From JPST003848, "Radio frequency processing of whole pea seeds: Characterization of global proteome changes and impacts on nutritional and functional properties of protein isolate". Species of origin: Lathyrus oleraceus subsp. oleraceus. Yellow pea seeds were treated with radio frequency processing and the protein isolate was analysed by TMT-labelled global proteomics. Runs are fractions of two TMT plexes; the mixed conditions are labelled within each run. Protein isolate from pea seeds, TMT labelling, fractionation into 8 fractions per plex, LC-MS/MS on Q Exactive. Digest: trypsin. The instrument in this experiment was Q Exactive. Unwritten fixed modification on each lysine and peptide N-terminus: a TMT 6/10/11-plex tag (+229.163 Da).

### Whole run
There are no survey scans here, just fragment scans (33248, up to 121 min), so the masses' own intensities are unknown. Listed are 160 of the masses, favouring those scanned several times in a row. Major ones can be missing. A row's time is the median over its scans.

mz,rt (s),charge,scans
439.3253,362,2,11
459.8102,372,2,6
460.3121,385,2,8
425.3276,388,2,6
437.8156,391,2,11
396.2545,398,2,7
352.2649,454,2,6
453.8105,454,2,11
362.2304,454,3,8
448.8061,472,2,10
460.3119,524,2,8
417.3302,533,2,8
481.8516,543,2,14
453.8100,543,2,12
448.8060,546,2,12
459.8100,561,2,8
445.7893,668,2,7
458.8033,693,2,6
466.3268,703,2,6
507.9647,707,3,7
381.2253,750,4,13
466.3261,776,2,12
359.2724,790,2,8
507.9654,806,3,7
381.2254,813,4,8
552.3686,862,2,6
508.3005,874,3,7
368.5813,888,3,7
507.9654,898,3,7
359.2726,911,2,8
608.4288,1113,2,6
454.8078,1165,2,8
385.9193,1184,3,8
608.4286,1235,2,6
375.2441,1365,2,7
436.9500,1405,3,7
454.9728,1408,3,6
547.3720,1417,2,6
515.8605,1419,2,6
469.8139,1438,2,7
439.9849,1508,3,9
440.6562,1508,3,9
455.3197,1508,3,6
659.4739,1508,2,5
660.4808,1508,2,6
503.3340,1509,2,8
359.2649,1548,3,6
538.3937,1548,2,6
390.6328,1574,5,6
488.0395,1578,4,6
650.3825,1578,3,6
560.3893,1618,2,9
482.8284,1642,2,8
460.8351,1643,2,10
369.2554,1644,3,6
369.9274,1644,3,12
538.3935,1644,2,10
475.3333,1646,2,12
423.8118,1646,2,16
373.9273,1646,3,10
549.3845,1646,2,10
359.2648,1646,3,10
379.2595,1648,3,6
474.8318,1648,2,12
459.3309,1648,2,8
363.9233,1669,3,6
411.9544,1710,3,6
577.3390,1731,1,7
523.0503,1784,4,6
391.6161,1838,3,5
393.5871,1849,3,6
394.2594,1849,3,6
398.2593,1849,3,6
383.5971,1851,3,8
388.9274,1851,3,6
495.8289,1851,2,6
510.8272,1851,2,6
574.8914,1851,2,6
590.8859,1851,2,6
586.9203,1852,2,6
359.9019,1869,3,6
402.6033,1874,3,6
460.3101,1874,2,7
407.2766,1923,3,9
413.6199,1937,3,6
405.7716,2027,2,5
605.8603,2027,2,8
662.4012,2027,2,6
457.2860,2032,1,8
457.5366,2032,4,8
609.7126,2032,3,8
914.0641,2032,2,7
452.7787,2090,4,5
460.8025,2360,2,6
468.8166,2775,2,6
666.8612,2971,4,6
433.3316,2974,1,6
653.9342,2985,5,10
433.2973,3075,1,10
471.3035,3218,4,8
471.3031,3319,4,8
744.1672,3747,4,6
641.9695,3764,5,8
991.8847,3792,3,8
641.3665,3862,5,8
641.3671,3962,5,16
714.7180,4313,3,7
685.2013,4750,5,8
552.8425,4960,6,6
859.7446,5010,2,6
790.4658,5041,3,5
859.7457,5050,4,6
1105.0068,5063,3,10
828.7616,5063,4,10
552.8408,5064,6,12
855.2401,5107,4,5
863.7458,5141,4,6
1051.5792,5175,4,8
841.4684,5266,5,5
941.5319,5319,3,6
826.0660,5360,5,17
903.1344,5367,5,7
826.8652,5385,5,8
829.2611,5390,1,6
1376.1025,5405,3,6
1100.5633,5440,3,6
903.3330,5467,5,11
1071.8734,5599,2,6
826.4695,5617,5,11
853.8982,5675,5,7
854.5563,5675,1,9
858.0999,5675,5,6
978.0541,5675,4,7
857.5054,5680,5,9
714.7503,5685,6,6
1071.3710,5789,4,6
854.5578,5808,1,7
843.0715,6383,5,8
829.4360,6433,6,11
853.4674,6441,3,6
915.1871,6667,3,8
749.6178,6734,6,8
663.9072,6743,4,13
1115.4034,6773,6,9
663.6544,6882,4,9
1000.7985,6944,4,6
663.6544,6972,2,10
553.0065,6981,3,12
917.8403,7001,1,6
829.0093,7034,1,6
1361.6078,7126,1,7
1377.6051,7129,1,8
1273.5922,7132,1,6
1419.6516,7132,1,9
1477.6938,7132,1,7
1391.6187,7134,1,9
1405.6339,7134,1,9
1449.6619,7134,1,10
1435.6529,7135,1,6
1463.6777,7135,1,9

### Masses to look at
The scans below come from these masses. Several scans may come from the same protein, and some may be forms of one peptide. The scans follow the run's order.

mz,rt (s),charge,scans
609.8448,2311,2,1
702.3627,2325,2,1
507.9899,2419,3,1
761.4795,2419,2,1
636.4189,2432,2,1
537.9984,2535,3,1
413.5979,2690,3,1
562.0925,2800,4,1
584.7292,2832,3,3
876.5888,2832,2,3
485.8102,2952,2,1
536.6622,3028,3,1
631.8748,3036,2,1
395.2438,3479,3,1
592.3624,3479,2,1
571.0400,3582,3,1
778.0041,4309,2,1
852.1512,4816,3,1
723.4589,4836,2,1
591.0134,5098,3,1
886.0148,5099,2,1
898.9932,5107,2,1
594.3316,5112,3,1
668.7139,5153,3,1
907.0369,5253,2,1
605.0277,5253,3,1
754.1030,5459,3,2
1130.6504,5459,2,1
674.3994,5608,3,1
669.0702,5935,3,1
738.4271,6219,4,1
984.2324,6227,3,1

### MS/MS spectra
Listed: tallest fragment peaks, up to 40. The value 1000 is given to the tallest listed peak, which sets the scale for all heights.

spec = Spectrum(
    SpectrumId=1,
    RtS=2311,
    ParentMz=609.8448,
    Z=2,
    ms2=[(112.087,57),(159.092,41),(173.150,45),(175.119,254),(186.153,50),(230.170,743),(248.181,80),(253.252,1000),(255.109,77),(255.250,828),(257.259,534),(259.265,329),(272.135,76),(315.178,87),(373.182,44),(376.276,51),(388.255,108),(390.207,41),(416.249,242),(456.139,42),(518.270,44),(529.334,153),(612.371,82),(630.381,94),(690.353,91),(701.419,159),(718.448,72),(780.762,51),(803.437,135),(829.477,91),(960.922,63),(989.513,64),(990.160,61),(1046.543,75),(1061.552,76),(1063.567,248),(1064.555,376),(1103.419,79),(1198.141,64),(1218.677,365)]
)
Best match: WITAQTNR (confident)
From: Sucrose synthase 2 (SUS2, O24301)
Peak annotations: 112.087 [Imm-R-NH3] | 159.092 [Imm-W] | 175.119 [y1] | 230.170 [whole tag] | 272.135 [y2-NH3] | 373.182 [y3-NH3] | 388.255 [a1] | 390.207 [y3] | 416.249 [b1] | 518.270 [y4] | 529.334 [b2] | 612.371 [b3-H2O] | 630.381 [b3] | 690.353 [y6] | 701.419 [b4] | 803.437 [y7] | 829.477 [b5] | 1218.677 [p]

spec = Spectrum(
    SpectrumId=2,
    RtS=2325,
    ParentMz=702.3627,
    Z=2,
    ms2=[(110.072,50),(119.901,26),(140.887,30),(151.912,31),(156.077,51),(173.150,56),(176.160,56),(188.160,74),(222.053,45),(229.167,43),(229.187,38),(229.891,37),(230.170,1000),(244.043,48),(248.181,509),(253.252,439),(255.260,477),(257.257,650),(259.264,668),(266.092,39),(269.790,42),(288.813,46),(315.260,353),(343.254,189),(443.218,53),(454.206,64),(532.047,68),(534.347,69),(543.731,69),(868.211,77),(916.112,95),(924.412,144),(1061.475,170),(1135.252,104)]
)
Best match: unidentified

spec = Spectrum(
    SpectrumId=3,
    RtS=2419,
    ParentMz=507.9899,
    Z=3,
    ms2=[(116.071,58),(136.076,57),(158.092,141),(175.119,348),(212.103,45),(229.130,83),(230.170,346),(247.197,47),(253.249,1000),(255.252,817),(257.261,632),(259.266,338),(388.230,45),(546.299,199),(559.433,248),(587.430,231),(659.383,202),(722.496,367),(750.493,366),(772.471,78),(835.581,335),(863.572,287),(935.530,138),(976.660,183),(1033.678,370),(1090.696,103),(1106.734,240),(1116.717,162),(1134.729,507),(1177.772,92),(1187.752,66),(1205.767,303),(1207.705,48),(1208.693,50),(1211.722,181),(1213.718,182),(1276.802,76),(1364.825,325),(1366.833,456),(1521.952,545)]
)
Best match: KYLLGTAAAR (confident)
From: argininosuccinate synthase (KIW84_054050, A0A9D4WWL8)
Peak annotations: 136.076 [Imm-Y] | 158.092 [y1-NH3] | 175.119 [y1] | 229.130 [y2-NH3] | 230.170 [whole tag] | 388.230 [y4] | 546.299 [y6] | 559.433 [a1] | 587.430 [b1] | 659.383 [y7] | 722.496 [a2] | 750.493 [b2] | 772.471 [y8] | 835.581 [a3] | 863.572 [b3] | 935.530 [y9] | 976.660 [b4] | 1033.678 [b5] | 1106.734 [a6] | 1116.717 [b6-H2O] | 1134.729 [b6] | 1177.772 [a7] | 1187.752 [b7-H2O] | 1205.767 [b7] | 1276.802 [b8] | 1521.952 [p]

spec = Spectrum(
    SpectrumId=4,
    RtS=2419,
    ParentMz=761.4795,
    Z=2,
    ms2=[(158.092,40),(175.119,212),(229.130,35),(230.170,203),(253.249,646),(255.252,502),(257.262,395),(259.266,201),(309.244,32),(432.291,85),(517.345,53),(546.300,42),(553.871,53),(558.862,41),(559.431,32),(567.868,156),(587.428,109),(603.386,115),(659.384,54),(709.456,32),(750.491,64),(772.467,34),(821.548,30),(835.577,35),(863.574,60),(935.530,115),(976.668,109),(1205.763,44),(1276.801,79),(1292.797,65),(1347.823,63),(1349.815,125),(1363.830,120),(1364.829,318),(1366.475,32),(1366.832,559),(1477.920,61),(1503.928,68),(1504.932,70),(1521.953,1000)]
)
Same neutral mass as scan 3, at another charge and at about the same time. The peaks in common include that scan's b4, b7, b8, y1, y6, y7, y8 and y9.
Best match: KYLLGTAAAR (confident)
From: argininosuccinate synthase (KIW84_054050, A0A9D4WWL8)
Peak annotations: 158.092 [y1-NH3] | 175.119 [y1] | 229.130 [y2-NH3] | 230.170 [whole tag] | 517.345 [b5 2+] | 546.300 [y6] | 558.862 [b6-H2O 2+] | 559.431 [a1] | 567.868 [b6 2+] | 587.428 [b1] | 603.386 [b7 2+] | 659.384 [y7] | 750.491 [b2] | 772.467 [y8] | 835.577 [a3] | 863.574 [b3] | 935.530 [y9] | 976.668 [b4] | 1205.763 [b7] | 1276.801 [b8] | 1521.953 [p]

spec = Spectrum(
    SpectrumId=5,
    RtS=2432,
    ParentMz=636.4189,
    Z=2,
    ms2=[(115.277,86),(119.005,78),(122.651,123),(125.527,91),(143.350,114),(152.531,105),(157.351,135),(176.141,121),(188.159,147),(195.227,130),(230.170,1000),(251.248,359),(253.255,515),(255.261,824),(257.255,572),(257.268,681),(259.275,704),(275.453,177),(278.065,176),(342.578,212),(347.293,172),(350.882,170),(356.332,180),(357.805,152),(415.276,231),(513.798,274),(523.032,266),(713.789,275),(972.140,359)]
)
Best match: none found

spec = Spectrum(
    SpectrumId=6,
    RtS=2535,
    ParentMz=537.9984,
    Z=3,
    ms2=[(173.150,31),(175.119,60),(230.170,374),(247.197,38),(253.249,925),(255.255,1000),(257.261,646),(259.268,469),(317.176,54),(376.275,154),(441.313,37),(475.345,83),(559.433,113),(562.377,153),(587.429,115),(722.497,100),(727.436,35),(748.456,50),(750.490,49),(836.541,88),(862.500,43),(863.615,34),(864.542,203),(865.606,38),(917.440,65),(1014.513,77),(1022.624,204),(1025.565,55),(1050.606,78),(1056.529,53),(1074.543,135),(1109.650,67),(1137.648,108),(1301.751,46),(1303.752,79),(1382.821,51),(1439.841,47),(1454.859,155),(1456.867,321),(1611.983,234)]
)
Best match: KYNWSVK (confident)
From: Ribosomal protein L37 (KIW84_058215, A0A9D5APY5)
Peak annotations: 230.170 [whole tag] | 376.275 [y1] | 475.345 [y2] | 559.433 [a1] | 562.377 [y3] | 587.429 [b1] | 722.497 [a2] | 748.456 [y4] | 750.490 [b2] | 836.541 [a3] | 862.500 [y5] | 864.542 [b3] | 1022.624 [a4] | 1025.565 [y6] | 1050.606 [b4] | 1109.650 [a5] | 1137.648 [b5] | 1611.983 [p]

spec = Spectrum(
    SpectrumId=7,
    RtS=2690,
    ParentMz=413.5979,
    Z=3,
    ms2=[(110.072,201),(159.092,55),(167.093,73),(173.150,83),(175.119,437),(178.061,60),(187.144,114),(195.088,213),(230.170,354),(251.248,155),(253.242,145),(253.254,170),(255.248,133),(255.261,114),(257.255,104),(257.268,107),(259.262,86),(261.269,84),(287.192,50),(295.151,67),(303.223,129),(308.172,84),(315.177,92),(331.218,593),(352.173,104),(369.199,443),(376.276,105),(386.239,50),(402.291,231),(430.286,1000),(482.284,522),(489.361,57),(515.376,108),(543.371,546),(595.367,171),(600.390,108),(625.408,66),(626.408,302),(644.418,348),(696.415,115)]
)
Best match: TVITILGHR (confident)
From: Annexin (KIW84_044884, A0A9D4XMD3)
Peak annotations: 110.072 [Imm-H] | 167.093 [internal-GH-CO] | 175.119 [y1] | 195.088 [internal-GH] | 230.170 [whole tag] | 295.151 [y2-NH3] | 303.223 [a1] | 308.172 [internal-LGH] | 331.218 [b1] | 352.173 [y3-NH3] | 369.199 [y3] | 402.291 [a2] | 430.286 [b2] | 482.284 [y4] | 515.376 [a3] | 543.371 [b3] | 595.367 [y5] | 626.408 [b4-H2O] | 644.418 [b4] | 696.415 [y6]

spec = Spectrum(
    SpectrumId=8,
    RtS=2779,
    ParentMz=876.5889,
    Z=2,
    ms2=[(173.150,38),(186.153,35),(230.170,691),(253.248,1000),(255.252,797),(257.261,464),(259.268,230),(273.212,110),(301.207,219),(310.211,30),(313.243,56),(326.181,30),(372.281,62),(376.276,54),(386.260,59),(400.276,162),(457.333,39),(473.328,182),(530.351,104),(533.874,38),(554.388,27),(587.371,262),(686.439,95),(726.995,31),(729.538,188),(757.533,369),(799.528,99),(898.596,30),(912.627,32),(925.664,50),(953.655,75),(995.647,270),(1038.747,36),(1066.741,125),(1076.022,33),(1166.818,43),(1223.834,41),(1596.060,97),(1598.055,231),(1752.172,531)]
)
Best match: AVKPVLVGGPK (possible); AVKPVIVGGPK (possible)
I/L variants: identical fragment masses.
From: Pyruvate decarboxylase 1 (PDC1, P51850) (or a close relative)
Peak annotations, assuming the first: 230.170 [whole tag] | 273.212 [a1] | 301.207 [b1] | 310.211 [internal-PVL] | 372.281 [a2] | 376.276 [y1] | 400.276 [b2] | 473.328 [y2] | 530.351 [y3] | 533.874 [b6 2+] | 554.388 [internal-VKP] | 587.371 [y4] | 686.439 [y5] | 729.538 [a3] | 757.533 [b3] | 799.528 [y6] | 898.596 [y7] | 925.664 [a5] | 953.655 [b5] | 995.647 [y8] | 1038.747 [a6] | 1066.741 [b6] | 1752.172 [p]

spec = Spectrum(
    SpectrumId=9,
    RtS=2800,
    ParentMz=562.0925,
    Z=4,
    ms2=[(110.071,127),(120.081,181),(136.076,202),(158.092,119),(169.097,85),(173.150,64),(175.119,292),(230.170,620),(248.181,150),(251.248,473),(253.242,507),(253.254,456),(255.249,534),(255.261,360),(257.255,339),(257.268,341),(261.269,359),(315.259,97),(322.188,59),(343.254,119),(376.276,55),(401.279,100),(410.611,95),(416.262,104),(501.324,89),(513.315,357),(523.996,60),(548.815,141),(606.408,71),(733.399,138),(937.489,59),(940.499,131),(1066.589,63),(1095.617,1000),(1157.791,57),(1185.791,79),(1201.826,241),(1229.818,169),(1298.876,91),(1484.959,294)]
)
Best match: KKPSTPWGYPALGR (probable)
From: Large ribosomal subunit protein uL2c (rpl2, P31163)
Peak annotations: 136.076 [Imm-Y] | 158.092 [y1-NH3] | 175.119 [y1] | 230.170 [whole tag] | 410.611 [b5 3+] | 416.262 [y4] | 513.315 [y5] | 523.996 [b8 3+] | 606.408 [b5-H2O 2+] | 733.399 [y7] | 1201.826 [a5] | 1229.818 [b5]

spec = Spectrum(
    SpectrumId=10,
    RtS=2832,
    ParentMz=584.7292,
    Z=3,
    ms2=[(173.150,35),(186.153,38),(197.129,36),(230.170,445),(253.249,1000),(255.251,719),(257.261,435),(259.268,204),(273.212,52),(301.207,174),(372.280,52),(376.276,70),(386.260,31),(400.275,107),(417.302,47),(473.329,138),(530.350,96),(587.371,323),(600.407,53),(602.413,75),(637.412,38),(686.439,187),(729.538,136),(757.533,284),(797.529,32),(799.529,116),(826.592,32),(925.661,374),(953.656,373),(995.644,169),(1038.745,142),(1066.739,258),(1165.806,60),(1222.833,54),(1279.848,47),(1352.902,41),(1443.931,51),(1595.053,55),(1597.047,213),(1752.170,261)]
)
Best match: AVKPVLVGGPK (possible); AVKPVIVGGPK (possible)
I/L variants: identical fragment masses.
From: Pyruvate decarboxylase 1 (PDC1, P51850) (or a close relative)
Peak annotations, assuming the first: 230.170 [whole tag] | 273.212 [a1] | 301.207 [b1] | 372.280 [a2] | 376.276 [y1] | 400.275 [b2] | 473.329 [y2] | 530.350 [y3] | 587.371 [y4] | 686.439 [y5] | 729.538 [a3] | 757.533 [b3] | 799.529 [y6] | 925.661 [a5] | 953.656 [b5] | 995.644 [y8] | 1038.745 [a6] | 1066.739 [b6] | 1165.806 [b7] | 1222.833 [b8] | 1279.848 [b9] | 1352.902 [y9] | 1752.170 [p]

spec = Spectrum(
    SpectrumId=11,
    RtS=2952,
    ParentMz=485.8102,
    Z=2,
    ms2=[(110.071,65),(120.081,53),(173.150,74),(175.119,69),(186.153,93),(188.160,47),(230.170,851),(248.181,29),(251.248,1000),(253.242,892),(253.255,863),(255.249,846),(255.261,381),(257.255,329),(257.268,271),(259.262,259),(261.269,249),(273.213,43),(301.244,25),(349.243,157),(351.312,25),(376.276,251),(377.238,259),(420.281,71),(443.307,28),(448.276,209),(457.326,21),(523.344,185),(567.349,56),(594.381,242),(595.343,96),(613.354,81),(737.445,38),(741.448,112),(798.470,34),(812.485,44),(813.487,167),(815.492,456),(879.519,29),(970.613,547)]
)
Best match: no peptide assigned

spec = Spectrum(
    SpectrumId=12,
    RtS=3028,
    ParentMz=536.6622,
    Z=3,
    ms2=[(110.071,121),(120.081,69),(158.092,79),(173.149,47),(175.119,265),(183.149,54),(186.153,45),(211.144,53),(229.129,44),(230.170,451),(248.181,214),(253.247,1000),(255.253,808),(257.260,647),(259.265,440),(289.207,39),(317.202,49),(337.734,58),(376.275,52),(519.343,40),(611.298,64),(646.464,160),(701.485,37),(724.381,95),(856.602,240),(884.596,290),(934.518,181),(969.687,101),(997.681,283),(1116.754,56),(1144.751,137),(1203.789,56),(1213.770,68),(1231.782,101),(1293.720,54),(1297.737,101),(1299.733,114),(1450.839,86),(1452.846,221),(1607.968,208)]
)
Best match: SKPIIFSMAR (confident)
From: Sucrose synthase 2 (SUS2, O24301)
Peak annotations: 120.081 [Imm-F] | 158.092 [y1-NH3] | 175.119 [y1] | 229.129 [y2-NH3] | 230.170 [whole tag] | 289.207 [a1] | 317.202 [b1] | 337.734 [b2 2+] | 611.298 [y5] | 646.464 [a2] | 724.381 [y6] | 856.602 [a4] | 884.596 [b4] | 934.518 [y8] | 969.687 [a5] | 997.681 [b5] | 1116.754 [a6] | 1144.751 [b6] | 1203.789 [a7] | 1213.770 [b7-H2O] | 1231.782 [b7] | 1607.968 [p]

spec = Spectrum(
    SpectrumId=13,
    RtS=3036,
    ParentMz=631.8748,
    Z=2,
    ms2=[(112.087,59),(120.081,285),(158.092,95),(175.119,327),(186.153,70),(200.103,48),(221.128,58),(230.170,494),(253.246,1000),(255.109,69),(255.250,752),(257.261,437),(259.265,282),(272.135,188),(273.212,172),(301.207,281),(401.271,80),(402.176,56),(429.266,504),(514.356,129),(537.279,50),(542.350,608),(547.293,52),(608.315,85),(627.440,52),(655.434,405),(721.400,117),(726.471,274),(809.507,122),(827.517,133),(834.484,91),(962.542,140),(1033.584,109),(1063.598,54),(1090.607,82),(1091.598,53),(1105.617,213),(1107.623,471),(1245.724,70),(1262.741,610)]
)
Best match: AQLIATFNR (confident)
From: Annexin (KIW84_044884, A0A9D4XMD3)
Peak annotations: 112.087 [Imm-R-NH3] | 120.081 [Imm-F] | 158.092 [y1-NH3] | 175.119 [y1] | 230.170 [whole tag] | 272.135 [y2-NH3] | 273.212 [a1] | 301.207 [b1] | 401.271 [a2] | 429.266 [b2] | 514.356 [a3] | 537.279 [y4] | 542.350 [b3] | 608.315 [y5] | 627.440 [a4] | 655.434 [b4] | 721.400 [y6] | 726.471 [b5] | 809.507 [b6-H2O] | 827.517 [b6] | 834.484 [y7] | 962.542 [y8] | 1262.741 [p]

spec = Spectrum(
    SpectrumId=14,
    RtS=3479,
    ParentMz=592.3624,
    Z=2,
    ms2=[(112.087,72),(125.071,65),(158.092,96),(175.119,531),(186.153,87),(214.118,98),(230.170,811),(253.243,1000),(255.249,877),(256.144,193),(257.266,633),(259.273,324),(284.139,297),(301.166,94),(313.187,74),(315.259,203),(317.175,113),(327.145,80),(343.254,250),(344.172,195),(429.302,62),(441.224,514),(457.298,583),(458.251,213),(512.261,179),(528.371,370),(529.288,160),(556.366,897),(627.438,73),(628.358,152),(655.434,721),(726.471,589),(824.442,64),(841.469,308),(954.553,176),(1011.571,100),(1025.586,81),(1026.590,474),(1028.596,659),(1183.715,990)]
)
Best match: LNVVAPWR (confident)
From: argininosuccinate synthase (KIW84_054050, A0A9D4WWL8)
Peak annotations: 112.087 [Imm-R-NH3] | 158.092 [y1-NH3] | 175.119 [y1] | 214.118 [internal-NV] | 230.170 [whole tag] | 256.144 [internal-PW-CO] | 284.139 [internal-PW] | 313.187 [internal-NVV] | 315.259 [a1] | 343.254 [b1] | 344.172 [y2-NH3] | 429.302 [a2] | 441.224 [y3-NH3] | 457.298 [b2] | 458.251 [y3] | 512.261 [y4-NH3] | 528.371 [a3] | 529.288 [y4] | 556.366 [b3] | 627.438 [a4] | 628.358 [y5] | 655.434 [b4] | 726.471 [b5] | 824.442 [y7-NH3] | 841.469 [y7] | 1183.715 [p]

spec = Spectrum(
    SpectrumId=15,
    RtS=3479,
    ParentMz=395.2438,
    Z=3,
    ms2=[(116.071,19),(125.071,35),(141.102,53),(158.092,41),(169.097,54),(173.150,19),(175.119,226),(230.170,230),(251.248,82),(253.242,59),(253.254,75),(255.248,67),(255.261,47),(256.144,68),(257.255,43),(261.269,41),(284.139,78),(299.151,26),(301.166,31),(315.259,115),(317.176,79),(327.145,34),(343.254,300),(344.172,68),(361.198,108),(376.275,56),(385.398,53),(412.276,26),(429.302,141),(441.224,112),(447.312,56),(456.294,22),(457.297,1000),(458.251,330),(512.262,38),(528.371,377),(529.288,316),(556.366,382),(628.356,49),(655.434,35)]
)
Same neutral mass as scan 14, at another charge and at about the same time. Recurring here: that scan's b1, b2, b3, b4, y1, y3, y4 and y5.
Best match: LNVVAPWR (confident)
From: argininosuccinate synthase (KIW84_054050, A0A9D4WWL8)
Peak annotations: 141.102 [internal-AP-CO] | 158.092 [y1-NH3] | 169.097 [internal-AP] | 175.119 [y1] | 230.170 [whole tag] | 256.144 [internal-PW-CO] | 284.139 [internal-PW] | 315.259 [a1] | 343.254 [b1] | 344.172 [y2-NH3] | 361.198 [y2] | 429.302 [a2] | 441.224 [y3-NH3] | 457.297 [b2] | 458.251 [y3] | 512.262 [y4-NH3] | 528.371 [a3] | 529.288 [y4] | 556.366 [b3] | 628.356 [y5] | 655.434 [b4]

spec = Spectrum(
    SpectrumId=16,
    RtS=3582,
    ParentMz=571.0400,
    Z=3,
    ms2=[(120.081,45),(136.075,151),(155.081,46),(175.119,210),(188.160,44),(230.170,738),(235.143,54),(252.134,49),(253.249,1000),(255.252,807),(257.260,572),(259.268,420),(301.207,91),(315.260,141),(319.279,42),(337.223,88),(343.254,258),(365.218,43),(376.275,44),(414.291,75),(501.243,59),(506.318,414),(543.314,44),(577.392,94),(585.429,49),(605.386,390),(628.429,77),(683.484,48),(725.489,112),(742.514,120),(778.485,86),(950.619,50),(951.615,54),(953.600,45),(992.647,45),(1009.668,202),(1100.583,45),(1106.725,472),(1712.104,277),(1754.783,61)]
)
Best match: IYVPPGIPLKR (confident)
From: Pyruvate decarboxylase 1 (PDC1, P51850)
Peak annotations: 136.075 [Imm-Y] | 175.119 [y1] | 230.170 [whole tag] | 252.134 [internal-PPG] | 315.260 [a1] | 343.254 [b1] | 365.218 [internal-PPGI] | 506.318 [b2] | 577.392 [a3] | 605.386 [b3] | 628.429 [y3-NH3] | 725.489 [y4-NH3] | 742.514 [y4] | 992.647 [y7-NH3] | 1009.668 [y7] | 1106.725 [y8]

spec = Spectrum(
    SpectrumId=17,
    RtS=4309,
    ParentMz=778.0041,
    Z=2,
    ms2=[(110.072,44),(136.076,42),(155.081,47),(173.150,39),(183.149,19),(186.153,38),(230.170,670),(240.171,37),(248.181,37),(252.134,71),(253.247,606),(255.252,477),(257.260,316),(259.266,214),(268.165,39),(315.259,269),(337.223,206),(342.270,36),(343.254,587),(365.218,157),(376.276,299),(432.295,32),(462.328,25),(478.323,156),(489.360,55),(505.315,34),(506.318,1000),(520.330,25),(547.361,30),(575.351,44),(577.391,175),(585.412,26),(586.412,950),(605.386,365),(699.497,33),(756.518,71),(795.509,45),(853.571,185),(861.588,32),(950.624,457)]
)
Relative to scan 16, the neutral mass is about 156.10 Da lighter. Recurring here: scan 16's b1, b2 and b3. Moved by the same mass: scan 16's y4 to 586.412 (y3 here), y7 to 853.571 (y6 here), y8 to 950.624 (y7 here).
Best match: IYVPPGIPLK (confident)
From: Pyruvate decarboxylase 1 (PDC1, P51850)
Peak annotations: 136.076 [Imm-Y] | 155.081 [internal-PG] | 230.170 [whole tag] | 252.134 [internal-PPG] | 268.165 [internal-PGI] | 315.259 [a1] | 343.254 [b1] | 365.218 [internal-PPGI] | 376.276 [y1] | 478.323 [a2] | 489.360 [y2] | 506.318 [b2] | 575.351 [internal-PPGIPL] | 577.391 [a3] | 586.412 [y3] | 605.386 [b3] | 699.497 [y4] | 756.518 [y5] | 853.571 [y6] | 950.624 [y7]

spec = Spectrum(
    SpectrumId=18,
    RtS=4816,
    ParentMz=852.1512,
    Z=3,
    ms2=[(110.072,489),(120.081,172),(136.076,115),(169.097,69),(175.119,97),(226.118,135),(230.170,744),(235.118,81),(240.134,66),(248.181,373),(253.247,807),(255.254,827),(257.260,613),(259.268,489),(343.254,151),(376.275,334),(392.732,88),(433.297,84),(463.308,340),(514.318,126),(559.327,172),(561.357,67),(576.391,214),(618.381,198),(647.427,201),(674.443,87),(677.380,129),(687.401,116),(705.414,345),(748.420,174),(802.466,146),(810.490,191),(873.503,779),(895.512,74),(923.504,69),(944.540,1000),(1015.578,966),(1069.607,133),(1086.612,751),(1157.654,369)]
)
Best match: IFQSPAAAAAAASVTSAYALSK (confident)
From: Acyl-CoA-binding domain-containing protein (KIW84_064697, A0A9D5A9G8)
Peak annotations: 120.081 [Imm-F] | 136.076 [Imm-Y] | 169.097 [internal-PA] | 230.170 [whole tag] | 240.134 [internal-PAA] | 343.254 [b1] | 376.275 [y1] | 463.308 [y2] | 576.391 [y3] | 618.381 [b3] | 647.427 [y4] | 687.401 [b4-H2O] | 705.414 [b4] | 802.466 [b5] | 810.490 [y5] | 873.503 [b6] | 944.540 [b7] | 1015.578 [b8] | 1069.607 [y8] | 1086.612 [b9] | 1157.654 [b10]

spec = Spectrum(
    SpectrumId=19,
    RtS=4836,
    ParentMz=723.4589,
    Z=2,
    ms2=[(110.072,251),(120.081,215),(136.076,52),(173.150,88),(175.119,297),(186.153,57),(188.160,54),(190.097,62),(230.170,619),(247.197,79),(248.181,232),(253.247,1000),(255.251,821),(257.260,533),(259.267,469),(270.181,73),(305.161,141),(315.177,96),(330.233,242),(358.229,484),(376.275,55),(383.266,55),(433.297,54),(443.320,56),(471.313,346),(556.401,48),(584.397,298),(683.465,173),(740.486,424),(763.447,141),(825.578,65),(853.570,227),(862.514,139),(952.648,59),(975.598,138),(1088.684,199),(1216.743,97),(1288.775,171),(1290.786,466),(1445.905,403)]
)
Best match: QLLVGLVTAFR (confident)
From: Annexin (KIW84_044884, A0A9D4XMD3)
Peak annotations: 120.081 [Imm-F] | 175.119 [y1] | 230.170 [whole tag] | 270.181 [internal-LVG] | 305.161 [y2-NH3] | 330.233 [a1] | 358.229 [b1] | 383.266 [internal-LLVG] | 443.320 [a2] | 471.313 [b2] | 556.401 [a3] | 584.397 [b3] | 683.465 [b4] | 740.486 [b5] | 763.447 [y7] | 825.578 [a6] | 853.570 [b6] | 862.514 [y8] | 952.648 [b7] | 975.598 [y9] | 1088.684 [y10] | 1445.905 [p]

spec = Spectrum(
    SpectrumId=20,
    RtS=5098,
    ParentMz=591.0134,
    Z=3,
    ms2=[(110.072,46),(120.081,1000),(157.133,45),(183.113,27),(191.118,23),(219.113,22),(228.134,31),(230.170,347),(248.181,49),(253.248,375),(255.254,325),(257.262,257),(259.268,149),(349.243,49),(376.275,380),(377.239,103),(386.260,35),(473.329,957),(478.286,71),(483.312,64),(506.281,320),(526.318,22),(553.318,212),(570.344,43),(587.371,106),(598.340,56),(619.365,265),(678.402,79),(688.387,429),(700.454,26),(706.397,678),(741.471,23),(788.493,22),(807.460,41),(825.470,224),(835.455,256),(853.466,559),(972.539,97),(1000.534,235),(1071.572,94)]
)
Best match: FELSFFALNPK (confident)
From: argininosuccinate synthase (KIW84_054050, A0A9D4WWL8)
Peak annotations: 120.081 [Imm-F] | 191.118 [internal-FA-CO] | 219.113 [internal-FA] | 228.134 [internal-LN] | 230.170 [whole tag] | 349.243 [a1] | 376.275 [y1] | 377.239 [b1] | 473.329 [y2] | 478.286 [a2] | 506.281 [b2] | 570.344 [y3-NH3] | 587.371 [y3] | 619.365 [b3] | 678.402 [a4] | 688.387 [b4-H2O] | 700.454 [y4] | 706.397 [b4] | 825.470 [a5] | 835.455 [b5-H2O] | 853.466 [b5] | 972.539 [a6] | 1000.534 [b6] | 1071.572 [b7]

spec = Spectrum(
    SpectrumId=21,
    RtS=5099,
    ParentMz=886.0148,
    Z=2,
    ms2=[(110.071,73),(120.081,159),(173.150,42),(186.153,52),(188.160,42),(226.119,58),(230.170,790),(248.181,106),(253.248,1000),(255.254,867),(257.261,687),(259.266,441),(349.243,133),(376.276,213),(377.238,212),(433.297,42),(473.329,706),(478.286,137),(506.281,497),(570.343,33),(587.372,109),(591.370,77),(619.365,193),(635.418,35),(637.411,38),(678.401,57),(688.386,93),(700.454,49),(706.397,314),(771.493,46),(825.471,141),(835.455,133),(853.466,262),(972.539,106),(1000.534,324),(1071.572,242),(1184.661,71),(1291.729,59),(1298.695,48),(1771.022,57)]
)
Same neutral mass as scan 20, in a different charge state and at about the same time. Recurring here: scan 20's b4, b5, b6, b7, y1, y2, y3 and y4.
Best match: FELSFFALNPK (confident)
From: argininosuccinate synthase (KIW84_054050, A0A9D4WWL8)
Peak annotations: 120.081 [Imm-F] | 230.170 [whole tag] | 349.243 [a1] | 376.276 [y1] | 377.238 [b1] | 473.329 [y2] | 478.286 [a2] | 506.281 [b2] | 570.343 [y3-NH3] | 587.372 [y3] | 591.370 [a3] | 619.365 [b3] | 678.401 [a4] | 688.386 [b4-H2O] | 700.454 [y4] | 706.397 [b4] | 771.493 [y5] | 825.471 [a5] | 835.455 [b5-H2O] | 853.466 [b5] | 972.539 [a6] | 1000.534 [b6] | 1071.572 [b7] | 1184.661 [b8] | 1298.695 [b9] | 1771.022 [p]

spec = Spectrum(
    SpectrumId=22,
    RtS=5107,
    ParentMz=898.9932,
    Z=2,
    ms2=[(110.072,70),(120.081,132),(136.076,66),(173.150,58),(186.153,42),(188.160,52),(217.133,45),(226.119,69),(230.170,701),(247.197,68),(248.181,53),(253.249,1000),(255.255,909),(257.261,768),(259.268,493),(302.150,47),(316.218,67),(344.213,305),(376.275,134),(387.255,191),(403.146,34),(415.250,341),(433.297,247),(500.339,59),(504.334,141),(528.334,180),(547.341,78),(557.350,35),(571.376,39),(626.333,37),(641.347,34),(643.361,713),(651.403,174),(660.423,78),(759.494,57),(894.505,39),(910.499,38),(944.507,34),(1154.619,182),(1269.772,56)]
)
Best match: NALDPFGW[Oxidation]FAGK (probable)
From: Peroxygenase (KIW84_063752, A0A9D4W9R0)
Peak annotations: 120.081 [Imm-F] | 230.170 [whole tag] | 302.150 [internal-PFG] | 316.218 [a1] | 344.213 [b1] | 376.275 [y1] | 387.255 [a2] | 415.250 [b2] | 433.297 [y2] | 500.339 [a3] | 504.334 [y3] | 528.334 [b3] | 626.333 [b4-NH3] | 643.361 [b4] | 651.403 [y4] | 910.499 [y6] | 944.507 [b7] | 1154.619 [y8]

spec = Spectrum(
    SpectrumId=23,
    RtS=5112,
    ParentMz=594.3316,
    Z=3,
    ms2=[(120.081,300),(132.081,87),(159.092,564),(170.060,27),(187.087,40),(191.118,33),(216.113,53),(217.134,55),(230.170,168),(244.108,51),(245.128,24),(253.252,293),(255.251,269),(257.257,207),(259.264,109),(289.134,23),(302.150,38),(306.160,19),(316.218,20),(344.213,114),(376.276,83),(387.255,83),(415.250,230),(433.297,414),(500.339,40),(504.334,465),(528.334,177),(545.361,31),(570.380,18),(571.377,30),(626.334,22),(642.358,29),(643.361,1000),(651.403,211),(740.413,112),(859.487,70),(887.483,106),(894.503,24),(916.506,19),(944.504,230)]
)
Relative to scan 22, this peptide measures about 16.00 Da lighter. Shared peaks include scan 22's b2, b3, b4, b7, y1, y2, y3 and y4. Moved by the same mass: that scan's y6 to 894.503.
Best match: NALDPFGWFAGK (confident)
From: Peroxygenase (KIW84_063752, A0A9D4W9R0)
Peak annotations: 120.081 [Imm-F] | 159.092 [Imm-W] | 216.113 [internal-GW-CO] | 217.134 [internal-PF-CO] | 230.170 [whole tag] | 244.108 [internal-GW] | 245.128 [internal-PF] | 302.150 [internal-PFG] | 316.218 [a1] | 344.213 [b1] | 376.276 [y1] | 387.255 [a2] | 415.250 [b2] | 433.297 [y2] | 500.339 [a3] | 504.334 [y3] | 528.334 [b3] | 626.334 [b4-NH3] | 643.361 [b4] | 651.403 [y4] | 740.413 [b5] | 859.487 [a6] | 887.483 [b6] | 894.503 [y6] | 916.506 [a7] | 944.504 [b7]

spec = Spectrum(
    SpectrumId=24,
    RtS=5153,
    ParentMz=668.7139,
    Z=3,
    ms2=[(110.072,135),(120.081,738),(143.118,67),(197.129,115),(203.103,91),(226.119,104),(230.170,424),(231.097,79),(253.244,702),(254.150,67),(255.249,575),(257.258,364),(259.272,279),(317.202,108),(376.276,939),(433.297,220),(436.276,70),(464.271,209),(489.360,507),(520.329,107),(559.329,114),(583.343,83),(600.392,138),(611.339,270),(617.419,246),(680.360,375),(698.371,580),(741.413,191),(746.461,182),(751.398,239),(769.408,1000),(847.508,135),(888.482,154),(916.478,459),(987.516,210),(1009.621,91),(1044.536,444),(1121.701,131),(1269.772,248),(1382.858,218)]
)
Best match: SFFSAFAGLTEQIK (confident)
From: 26S proteasome regulatory subunit RPN7 (KIW84_041995, A0A9D4XE58)
Peak annotations: 120.081 [Imm-F] | 203.103 [internal-TE-CO] | 230.170 [whole tag] | 231.097 [internal-TE] | 317.202 [b1] | 376.276 [y1] | 436.276 [a2] | 464.271 [b2] | 489.360 [y2] | 583.343 [a3] | 600.392 [y3-NH3] | 611.339 [b3] | 617.419 [y3] | 680.360 [b4-H2O] | 698.371 [b4] | 741.413 [a5] | 746.461 [y4] | 751.398 [b5-H2O] | 769.408 [b5] | 847.508 [y5] | 888.482 [a6] | 916.478 [b6] | 987.516 [b7] | 1044.536 [b8]
Apparently also in the isolation window: SKPHTIFLPQQTDADFILVVLSGK (5+), giving 433.297 [y2] | 520.329 [y3] | 1009.621 [b5] | 1269.772 [b7] | 1382.858 [b8]

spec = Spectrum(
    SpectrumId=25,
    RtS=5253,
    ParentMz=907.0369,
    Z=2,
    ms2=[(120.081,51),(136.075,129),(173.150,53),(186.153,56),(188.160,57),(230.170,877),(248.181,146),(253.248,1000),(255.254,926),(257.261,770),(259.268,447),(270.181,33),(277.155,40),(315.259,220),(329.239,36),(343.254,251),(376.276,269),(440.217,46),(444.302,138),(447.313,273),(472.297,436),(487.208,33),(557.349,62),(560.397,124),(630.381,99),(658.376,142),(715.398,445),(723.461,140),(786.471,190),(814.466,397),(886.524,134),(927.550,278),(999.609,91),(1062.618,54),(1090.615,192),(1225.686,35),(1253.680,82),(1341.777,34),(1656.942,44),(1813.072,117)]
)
Best match: LEWGVLYYIAK (confident)
From: Peroxygenase (KIW84_063752, A0A9D4W9R0)
Peak annotations: 136.075 [Imm-Y] | 230.170 [whole tag] | 270.181 [internal-GVL] | 277.155 [internal-LY] | 315.259 [a1] | 343.254 [b1] | 376.276 [y1] | 440.217 [internal-LYY] | 444.302 [a2] | 447.313 [y2] | 472.297 [b2] | 560.397 [y3] | 630.381 [a3] | 658.376 [b3] | 715.398 [b4] | 723.461 [y4] | 786.471 [a5] | 814.466 [b5] | 886.524 [y5] | 927.550 [b6] | 999.609 [y6] | 1062.618 [a7] | 1090.615 [b7] | 1225.686 [a8] | 1253.680 [b8] | 1341.777 [y9] | 1813.072 [p]

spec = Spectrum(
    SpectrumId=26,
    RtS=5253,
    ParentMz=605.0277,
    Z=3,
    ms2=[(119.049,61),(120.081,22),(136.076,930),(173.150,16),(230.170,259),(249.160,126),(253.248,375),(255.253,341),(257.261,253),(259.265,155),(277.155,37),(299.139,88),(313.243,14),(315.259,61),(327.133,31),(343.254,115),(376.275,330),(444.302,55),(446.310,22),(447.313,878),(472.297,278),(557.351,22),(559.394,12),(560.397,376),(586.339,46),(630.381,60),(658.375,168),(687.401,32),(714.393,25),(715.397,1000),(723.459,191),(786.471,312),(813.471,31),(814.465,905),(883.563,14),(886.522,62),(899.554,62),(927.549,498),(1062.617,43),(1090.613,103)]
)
The same neutral mass as scan 25, in a different charge state and at about the same time. Shared peaks include that scan's b5, b6, b7, y1, y2, y3, y4 and y5.
Best match: LEWGVLYYIAK (confident)
From: Peroxygenase (KIW84_063752, A0A9D4W9R0)
Peak annotations: 136.076 [Imm-Y] | 230.170 [whole tag] | 249.160 [internal-LY-CO] | 277.155 [internal-LY] | 299.139 [internal-YY-CO] | 315.259 [a1] | 327.133 [internal-YY] | 343.254 [b1] | 376.275 [y1] | 444.302 [a2] | 447.313 [y2] | 472.297 [b2] | 560.397 [y3] | 630.381 [a3] | 658.375 [b3] | 687.401 [a4] | 715.397 [b4] | 723.459 [y4] | 786.471 [a5] | 814.465 [b5] | 886.522 [y5] | 899.554 [a6] | 927.549 [b6] | 1062.617 [a7] | 1090.613 [b7]

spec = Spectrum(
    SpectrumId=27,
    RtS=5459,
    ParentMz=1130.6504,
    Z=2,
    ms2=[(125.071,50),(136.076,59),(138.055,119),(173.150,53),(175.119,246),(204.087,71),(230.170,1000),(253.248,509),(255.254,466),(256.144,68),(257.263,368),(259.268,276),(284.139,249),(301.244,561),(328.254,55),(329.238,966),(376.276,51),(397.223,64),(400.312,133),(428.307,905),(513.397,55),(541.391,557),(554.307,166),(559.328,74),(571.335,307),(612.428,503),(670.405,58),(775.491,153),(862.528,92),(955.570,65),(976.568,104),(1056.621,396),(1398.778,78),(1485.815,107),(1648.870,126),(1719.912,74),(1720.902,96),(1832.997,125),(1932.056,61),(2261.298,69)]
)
Best match: VVLAYSGGLDTSVVVPWLR (confident)
From: argininosuccinate synthase (KIW84_054050, A0A9D4WWL8)
Peak annotations: 136.076 [Imm-Y] | 175.119 [y1] | 230.170 [whole tag] | 256.144 [internal-PW-CO] | 284.139 [internal-PW] | 301.244 [a1] | 329.238 [b1] | 397.223 [internal-PWL] | 400.312 [a2] | 428.307 [b2] | 513.397 [a3] | 541.391 [b3] | 554.307 [y4-NH3] | 571.335 [y4] | 612.428 [b4] | 670.405 [y5] | 775.491 [b5] | 862.528 [b6] | 955.570 [y8] | 976.568 [b8] | 1056.621 [y9] | 1398.778 [y13] | 1485.815 [y14] | 1648.870 [y15] | 1719.912 [y16] | 1720.902 [y16 M+1] | 1832.997 [y17] | 1932.056 [y18]

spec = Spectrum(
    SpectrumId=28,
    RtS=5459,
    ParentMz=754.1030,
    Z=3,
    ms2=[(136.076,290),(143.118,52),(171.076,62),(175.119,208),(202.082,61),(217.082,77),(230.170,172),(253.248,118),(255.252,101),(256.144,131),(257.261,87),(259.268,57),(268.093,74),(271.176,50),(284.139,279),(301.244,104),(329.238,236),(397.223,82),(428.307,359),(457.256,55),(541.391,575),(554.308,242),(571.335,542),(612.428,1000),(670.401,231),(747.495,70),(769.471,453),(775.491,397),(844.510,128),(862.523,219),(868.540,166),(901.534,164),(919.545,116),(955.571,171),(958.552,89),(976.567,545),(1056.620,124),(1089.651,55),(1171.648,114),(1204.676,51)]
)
The same neutral mass as scan 27, in a different charge state and at about the same time. The peaks in common include scan 27's b5, b6, b8, y1, y4, y5, y8 and y9.
Best match: VVLAYSGGLDTSVVVPWLR (confident)
From: argininosuccinate synthase (KIW84_054050, A0A9D4WWL8)
Peak annotations: 136.076 [Imm-Y] | 175.119 [y1] | 202.082 [internal-SGG] | 217.082 [internal-DT] | 230.170 [whole tag] | 256.144 [internal-PW-CO] | 271.176 [y2-NH3] | 284.139 [internal-PW] | 301.244 [a1] | 329.238 [b1] | 397.223 [internal-PWL] | 428.307 [b2] | 457.256 [y3-NH3] | 541.391 [b3] | 554.308 [y4-NH3] | 571.335 [y4] | 612.428 [b4] | 670.401 [y5] | 747.495 [a5] | 769.471 [y6] | 775.491 [b5] | 844.510 [b6-H2O] | 862.523 [b6] | 868.540 [y7] | 901.534 [b7-H2O] | 919.545 [b7] | 955.571 [y8] | 958.552 [b8-H2O] | 976.567 [b8] | 1056.620 [y9] | 1089.651 [b9] | 1171.648 [y10] | 1204.676 [b10]

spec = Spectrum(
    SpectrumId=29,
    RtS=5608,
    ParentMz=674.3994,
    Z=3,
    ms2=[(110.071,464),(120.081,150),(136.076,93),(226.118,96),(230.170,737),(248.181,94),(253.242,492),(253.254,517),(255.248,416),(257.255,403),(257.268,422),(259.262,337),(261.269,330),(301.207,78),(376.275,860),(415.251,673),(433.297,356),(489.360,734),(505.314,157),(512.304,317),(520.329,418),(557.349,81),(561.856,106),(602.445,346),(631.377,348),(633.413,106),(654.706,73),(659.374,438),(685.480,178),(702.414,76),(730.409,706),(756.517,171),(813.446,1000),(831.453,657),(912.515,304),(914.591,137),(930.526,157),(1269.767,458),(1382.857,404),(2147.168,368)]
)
Best match: ANPFATVLSAAM[Oxidation]LLK (confident)
From: 3-isopropylmalate dehydrogenase (KIW84_058357, A0A9D5AM99)
Peak annotations: 120.081 [Imm-F] | 230.170 [whole tag] | 301.207 [b1] | 376.275 [y1] | 415.251 [b2] | 489.360 [y2] | 512.304 [b3] | 602.445 [y3] | 631.377 [a4] | 659.374 [b4] | 685.480 [y4-CH4SO] | 702.414 [a5] | 730.409 [b5] | 756.517 [y5-CH4SO] | 813.446 [b6-H2O] | 831.453 [b6] | 912.515 [b7-H2O] | 914.591 [y7-CH4SO] | 930.526 [b7]

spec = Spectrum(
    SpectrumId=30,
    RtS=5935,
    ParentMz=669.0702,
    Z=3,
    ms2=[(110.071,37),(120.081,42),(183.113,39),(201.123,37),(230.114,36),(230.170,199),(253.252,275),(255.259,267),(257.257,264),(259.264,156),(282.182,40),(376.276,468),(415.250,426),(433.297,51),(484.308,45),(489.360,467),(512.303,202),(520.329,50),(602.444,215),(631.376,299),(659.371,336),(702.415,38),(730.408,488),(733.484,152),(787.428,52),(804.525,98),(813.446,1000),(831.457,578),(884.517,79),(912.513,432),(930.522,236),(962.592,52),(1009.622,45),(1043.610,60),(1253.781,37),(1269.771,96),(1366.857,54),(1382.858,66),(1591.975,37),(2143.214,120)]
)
Against scan 29, this peptide measures about 15.99 Da lighter. Recurring here: scan 29's b3, b4, b5, b6, b7, y1, y2 and y3.
Best match: ANPFATVLSAAMLLK (confident)
From: 3-isopropylmalate dehydrogenase (KIW84_058357, A0A9D5AM99)
Peak annotations: 120.081 [Imm-F] | 183.113 [internal-TV-H2O] | 201.123 [internal-TV] | 230.114 [internal-SAA] | 230.170 [whole tag] | 376.276 [y1] | 415.250 [b2] | 484.308 [a3] | 489.360 [y2] | 512.303 [b3] | 602.444 [y3] | 631.376 [a4] | 659.371 [b4] | 702.415 [a5] | 730.408 [b5] | 733.484 [y4] | 804.525 [y5] | 813.446 [b6-H2O] | 831.457 [b6] | 912.513 [b7-H2O] | 930.522 [b7] | 962.592 [y7] | 1043.610 [b8]

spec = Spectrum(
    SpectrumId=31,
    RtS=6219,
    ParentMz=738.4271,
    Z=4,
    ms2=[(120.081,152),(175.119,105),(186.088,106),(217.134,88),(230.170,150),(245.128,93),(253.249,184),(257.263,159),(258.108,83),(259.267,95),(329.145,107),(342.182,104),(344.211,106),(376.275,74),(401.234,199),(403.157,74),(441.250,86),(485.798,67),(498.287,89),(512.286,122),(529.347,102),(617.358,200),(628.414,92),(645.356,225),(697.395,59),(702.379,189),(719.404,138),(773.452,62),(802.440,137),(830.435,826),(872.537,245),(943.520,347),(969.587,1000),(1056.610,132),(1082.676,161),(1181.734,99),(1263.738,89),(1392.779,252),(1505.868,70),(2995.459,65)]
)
Best match: NGPFGQIINSAQEAIVLPPFVAIAVR (confident)
From: Sucrose synthase 2 (SUS2, O24301)
Peak annotations: 120.081 [Imm-F] | 175.119 [y1] | 186.088 [internal-GQ] | 217.134 [internal-PF-CO] | 230.170 [whole tag] | 245.128 [internal-PF] | 258.108 [internal-QE] | 329.145 [internal-AQE] | 342.182 [internal-PPF] | 344.211 [b1] | 401.234 [b2] | 441.250 [internal-PPFV] | 498.287 [b3] | 512.286 [internal-PPFVA] | 529.347 [y5] | 617.358 [a4] | 628.414 [y6] | 645.356 [b4] | 702.379 [b5] | 802.440 [a6] | 830.435 [b6] | 872.537 [y8] | 943.520 [b7] | 969.587 [y9] | 1056.610 [b8] | 1082.676 [y10] | 1181.734 [y11]

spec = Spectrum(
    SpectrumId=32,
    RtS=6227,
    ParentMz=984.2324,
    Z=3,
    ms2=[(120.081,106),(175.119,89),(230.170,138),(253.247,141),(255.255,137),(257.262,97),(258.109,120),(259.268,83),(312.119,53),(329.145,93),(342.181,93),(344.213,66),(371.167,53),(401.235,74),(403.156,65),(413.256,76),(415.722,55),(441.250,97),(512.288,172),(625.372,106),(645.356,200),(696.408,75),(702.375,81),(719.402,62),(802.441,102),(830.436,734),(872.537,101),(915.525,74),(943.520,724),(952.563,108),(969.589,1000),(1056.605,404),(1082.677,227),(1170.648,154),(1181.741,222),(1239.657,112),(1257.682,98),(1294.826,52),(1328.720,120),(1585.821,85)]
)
Same neutral mass as scan 31, in a different charge state and at about the same time. The peaks in common include scan 31's b6, b7, b8, y1, y8, y9, y10 and y11.
Best match: NGPFGQIINSAQEAIVLPPFVAIAVR (confident)
From: Sucrose synthase 2 (SUS2, O24301)
Peak annotations: 120.081 [Imm-F] | 175.119 [y1] | 230.170 [whole tag] | 258.109 [internal-QE] | 329.145 [internal-AQE] | 342.181 [internal-PPF] | 344.213 [b1] | 401.235 [b2] | 441.250 [internal-PPFV] | 512.288 [internal-PPFVA] | 625.372 [internal-PPFVAI] | 645.356 [b4] | 702.375 [b5] | 802.441 [a6] | 830.436 [b6] | 872.537 [y8] | 915.525 [a7] | 943.520 [b7] | 952.563 [y9-NH3] | 969.589 [y9] | 1056.605 [b8] | 1082.677 [y10] | 1170.648 [b9] | 1181.741 [y11] | 1257.682 [b10] | 1294.826 [y12] | 1328.720 [b11] | 1585.821 [b13]

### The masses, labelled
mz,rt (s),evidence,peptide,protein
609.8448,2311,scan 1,WITAQTNR,SUS2
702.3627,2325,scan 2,unlabelled,-
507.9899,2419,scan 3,KYLLGTAAAR,argininosuccinate synthase (A0A9D4WWL8)
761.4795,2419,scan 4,KYLLGTAAAR,argininosuccinate synthase (A0A9D4WWL8)
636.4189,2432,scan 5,unlabelled,-
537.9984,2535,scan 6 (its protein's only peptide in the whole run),KYNWSVK,Ribosomal protein L37 (A0A9D5APY5) (rests on one peptide)
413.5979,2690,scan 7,TVITILGHR,Annexin (A0A9D4XMD3)
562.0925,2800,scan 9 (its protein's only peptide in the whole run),KKPSTPWGYPALGR,rpl2 (rests on one peptide)
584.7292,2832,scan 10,AVKPVLVGGPK (I or L uncertain),PDC1 (or a close relative)
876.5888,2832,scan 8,AVKPVLVGGPK (I or L uncertain),PDC1 (or a close relative)
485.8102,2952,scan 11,unlabelled,-
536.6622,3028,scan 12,SKPIIFSMAR,SUS2
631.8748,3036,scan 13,AQLIATFNR,Annexin (A0A9D4XMD3)
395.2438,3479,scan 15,LNVVAPWR,argininosuccinate synthase (A0A9D4WWL8)
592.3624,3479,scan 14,LNVVAPWR,argininosuccinate synthase (A0A9D4WWL8)
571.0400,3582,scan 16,IYVPPGIPLKR,PDC1
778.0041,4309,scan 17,IYVPPGIPLK,PDC1
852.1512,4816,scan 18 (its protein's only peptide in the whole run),IFQSPAAAAAAASVTSAYALSK,Acyl-CoA-binding domain-containing protein (A0A9D5A9G8) (rests on one peptide)
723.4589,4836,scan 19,QLLVGLVTAFR,Annexin (A0A9D4XMD3)
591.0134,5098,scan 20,FELSFFALNPK,argininosuccinate synthase (A0A9D4WWL8)
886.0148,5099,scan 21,FELSFFALNPK,argininosuccinate synthase (A0A9D4WWL8)
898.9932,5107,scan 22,NALDPFGW[Oxidation]FAGK,Peroxygenase (A0A9D4W9R0)
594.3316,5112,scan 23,NALDPFGWFAGK,Peroxygenase (A0A9D4W9R0)
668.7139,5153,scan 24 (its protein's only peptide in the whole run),SFFSAFAGLTEQIK,26S proteasome regulatory subunit RPN7 (A0A9D4XE58) (rests on one peptide)
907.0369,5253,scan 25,LEWGVLYYIAK,Peroxygenase (A0A9D4W9R0)
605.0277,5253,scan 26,LEWGVLYYIAK,Peroxygenase (A0A9D4W9R0)
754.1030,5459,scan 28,VVLAYSGGLDTSVVVPWLR,argininosuccinate synthase (A0A9D4WWL8)
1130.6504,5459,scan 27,VVLAYSGGLDTSVVVPWLR,argininosuccinate synthase (A0A9D4WWL8)
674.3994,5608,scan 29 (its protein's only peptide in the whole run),ANPFATVLSAAM[Oxidation]LLK,3-isopropylmalate dehydrogenase (A0A9D5AM99) (rests on one peptide)
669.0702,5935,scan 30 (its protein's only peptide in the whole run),ANPFATVLSAAMLLK,3-isopropylmalate dehydrogenase (A0A9D5AM99) (rests on one peptide)
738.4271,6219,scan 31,NGPFGQIINSAQEAIVLPPFVAIAVR,SUS2
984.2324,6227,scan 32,NGPFGQIINSAQEAIVLPPFVAIAVR,SUS2

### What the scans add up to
- Scans 1, 12, 31 and 32: 3 peptides of Sucrose synthase 2 (SUS2, O24301). These scans cover residues 67-92, 572-581 and 646-653 of its 809 residues.
- Scans 3, 4, 14, 15, 20, 21, 27 and 28: 4 peptides of argininosuccinate synthase (KIW84_054050, A0A9D4WWL8). These scans cover residues 85-103, 166-175 and 208-226 of its 480 residues.
- Scans 7, 13 and 19: 3 peptides of Annexin (KIW84_044884, A0A9D4XMD3). These scans cover residues 32-40, 145-155 and 197-205 of its 313 residues.
- Scans 8, 10, 16 and 17: 3 peptides of Pyruvate decarboxylase 1 (PDC1, P51850). These scans cover residues 239-249 and 379-389 of its 593 residues. 1 of the peptides could also come from a close relative.
- Scans 22, 23, 25 and 26: 2 peptides of Peroxygenase (KIW84_063752, A0A9D4W9R0). These scans cover residues 182-204 of its 241 residues.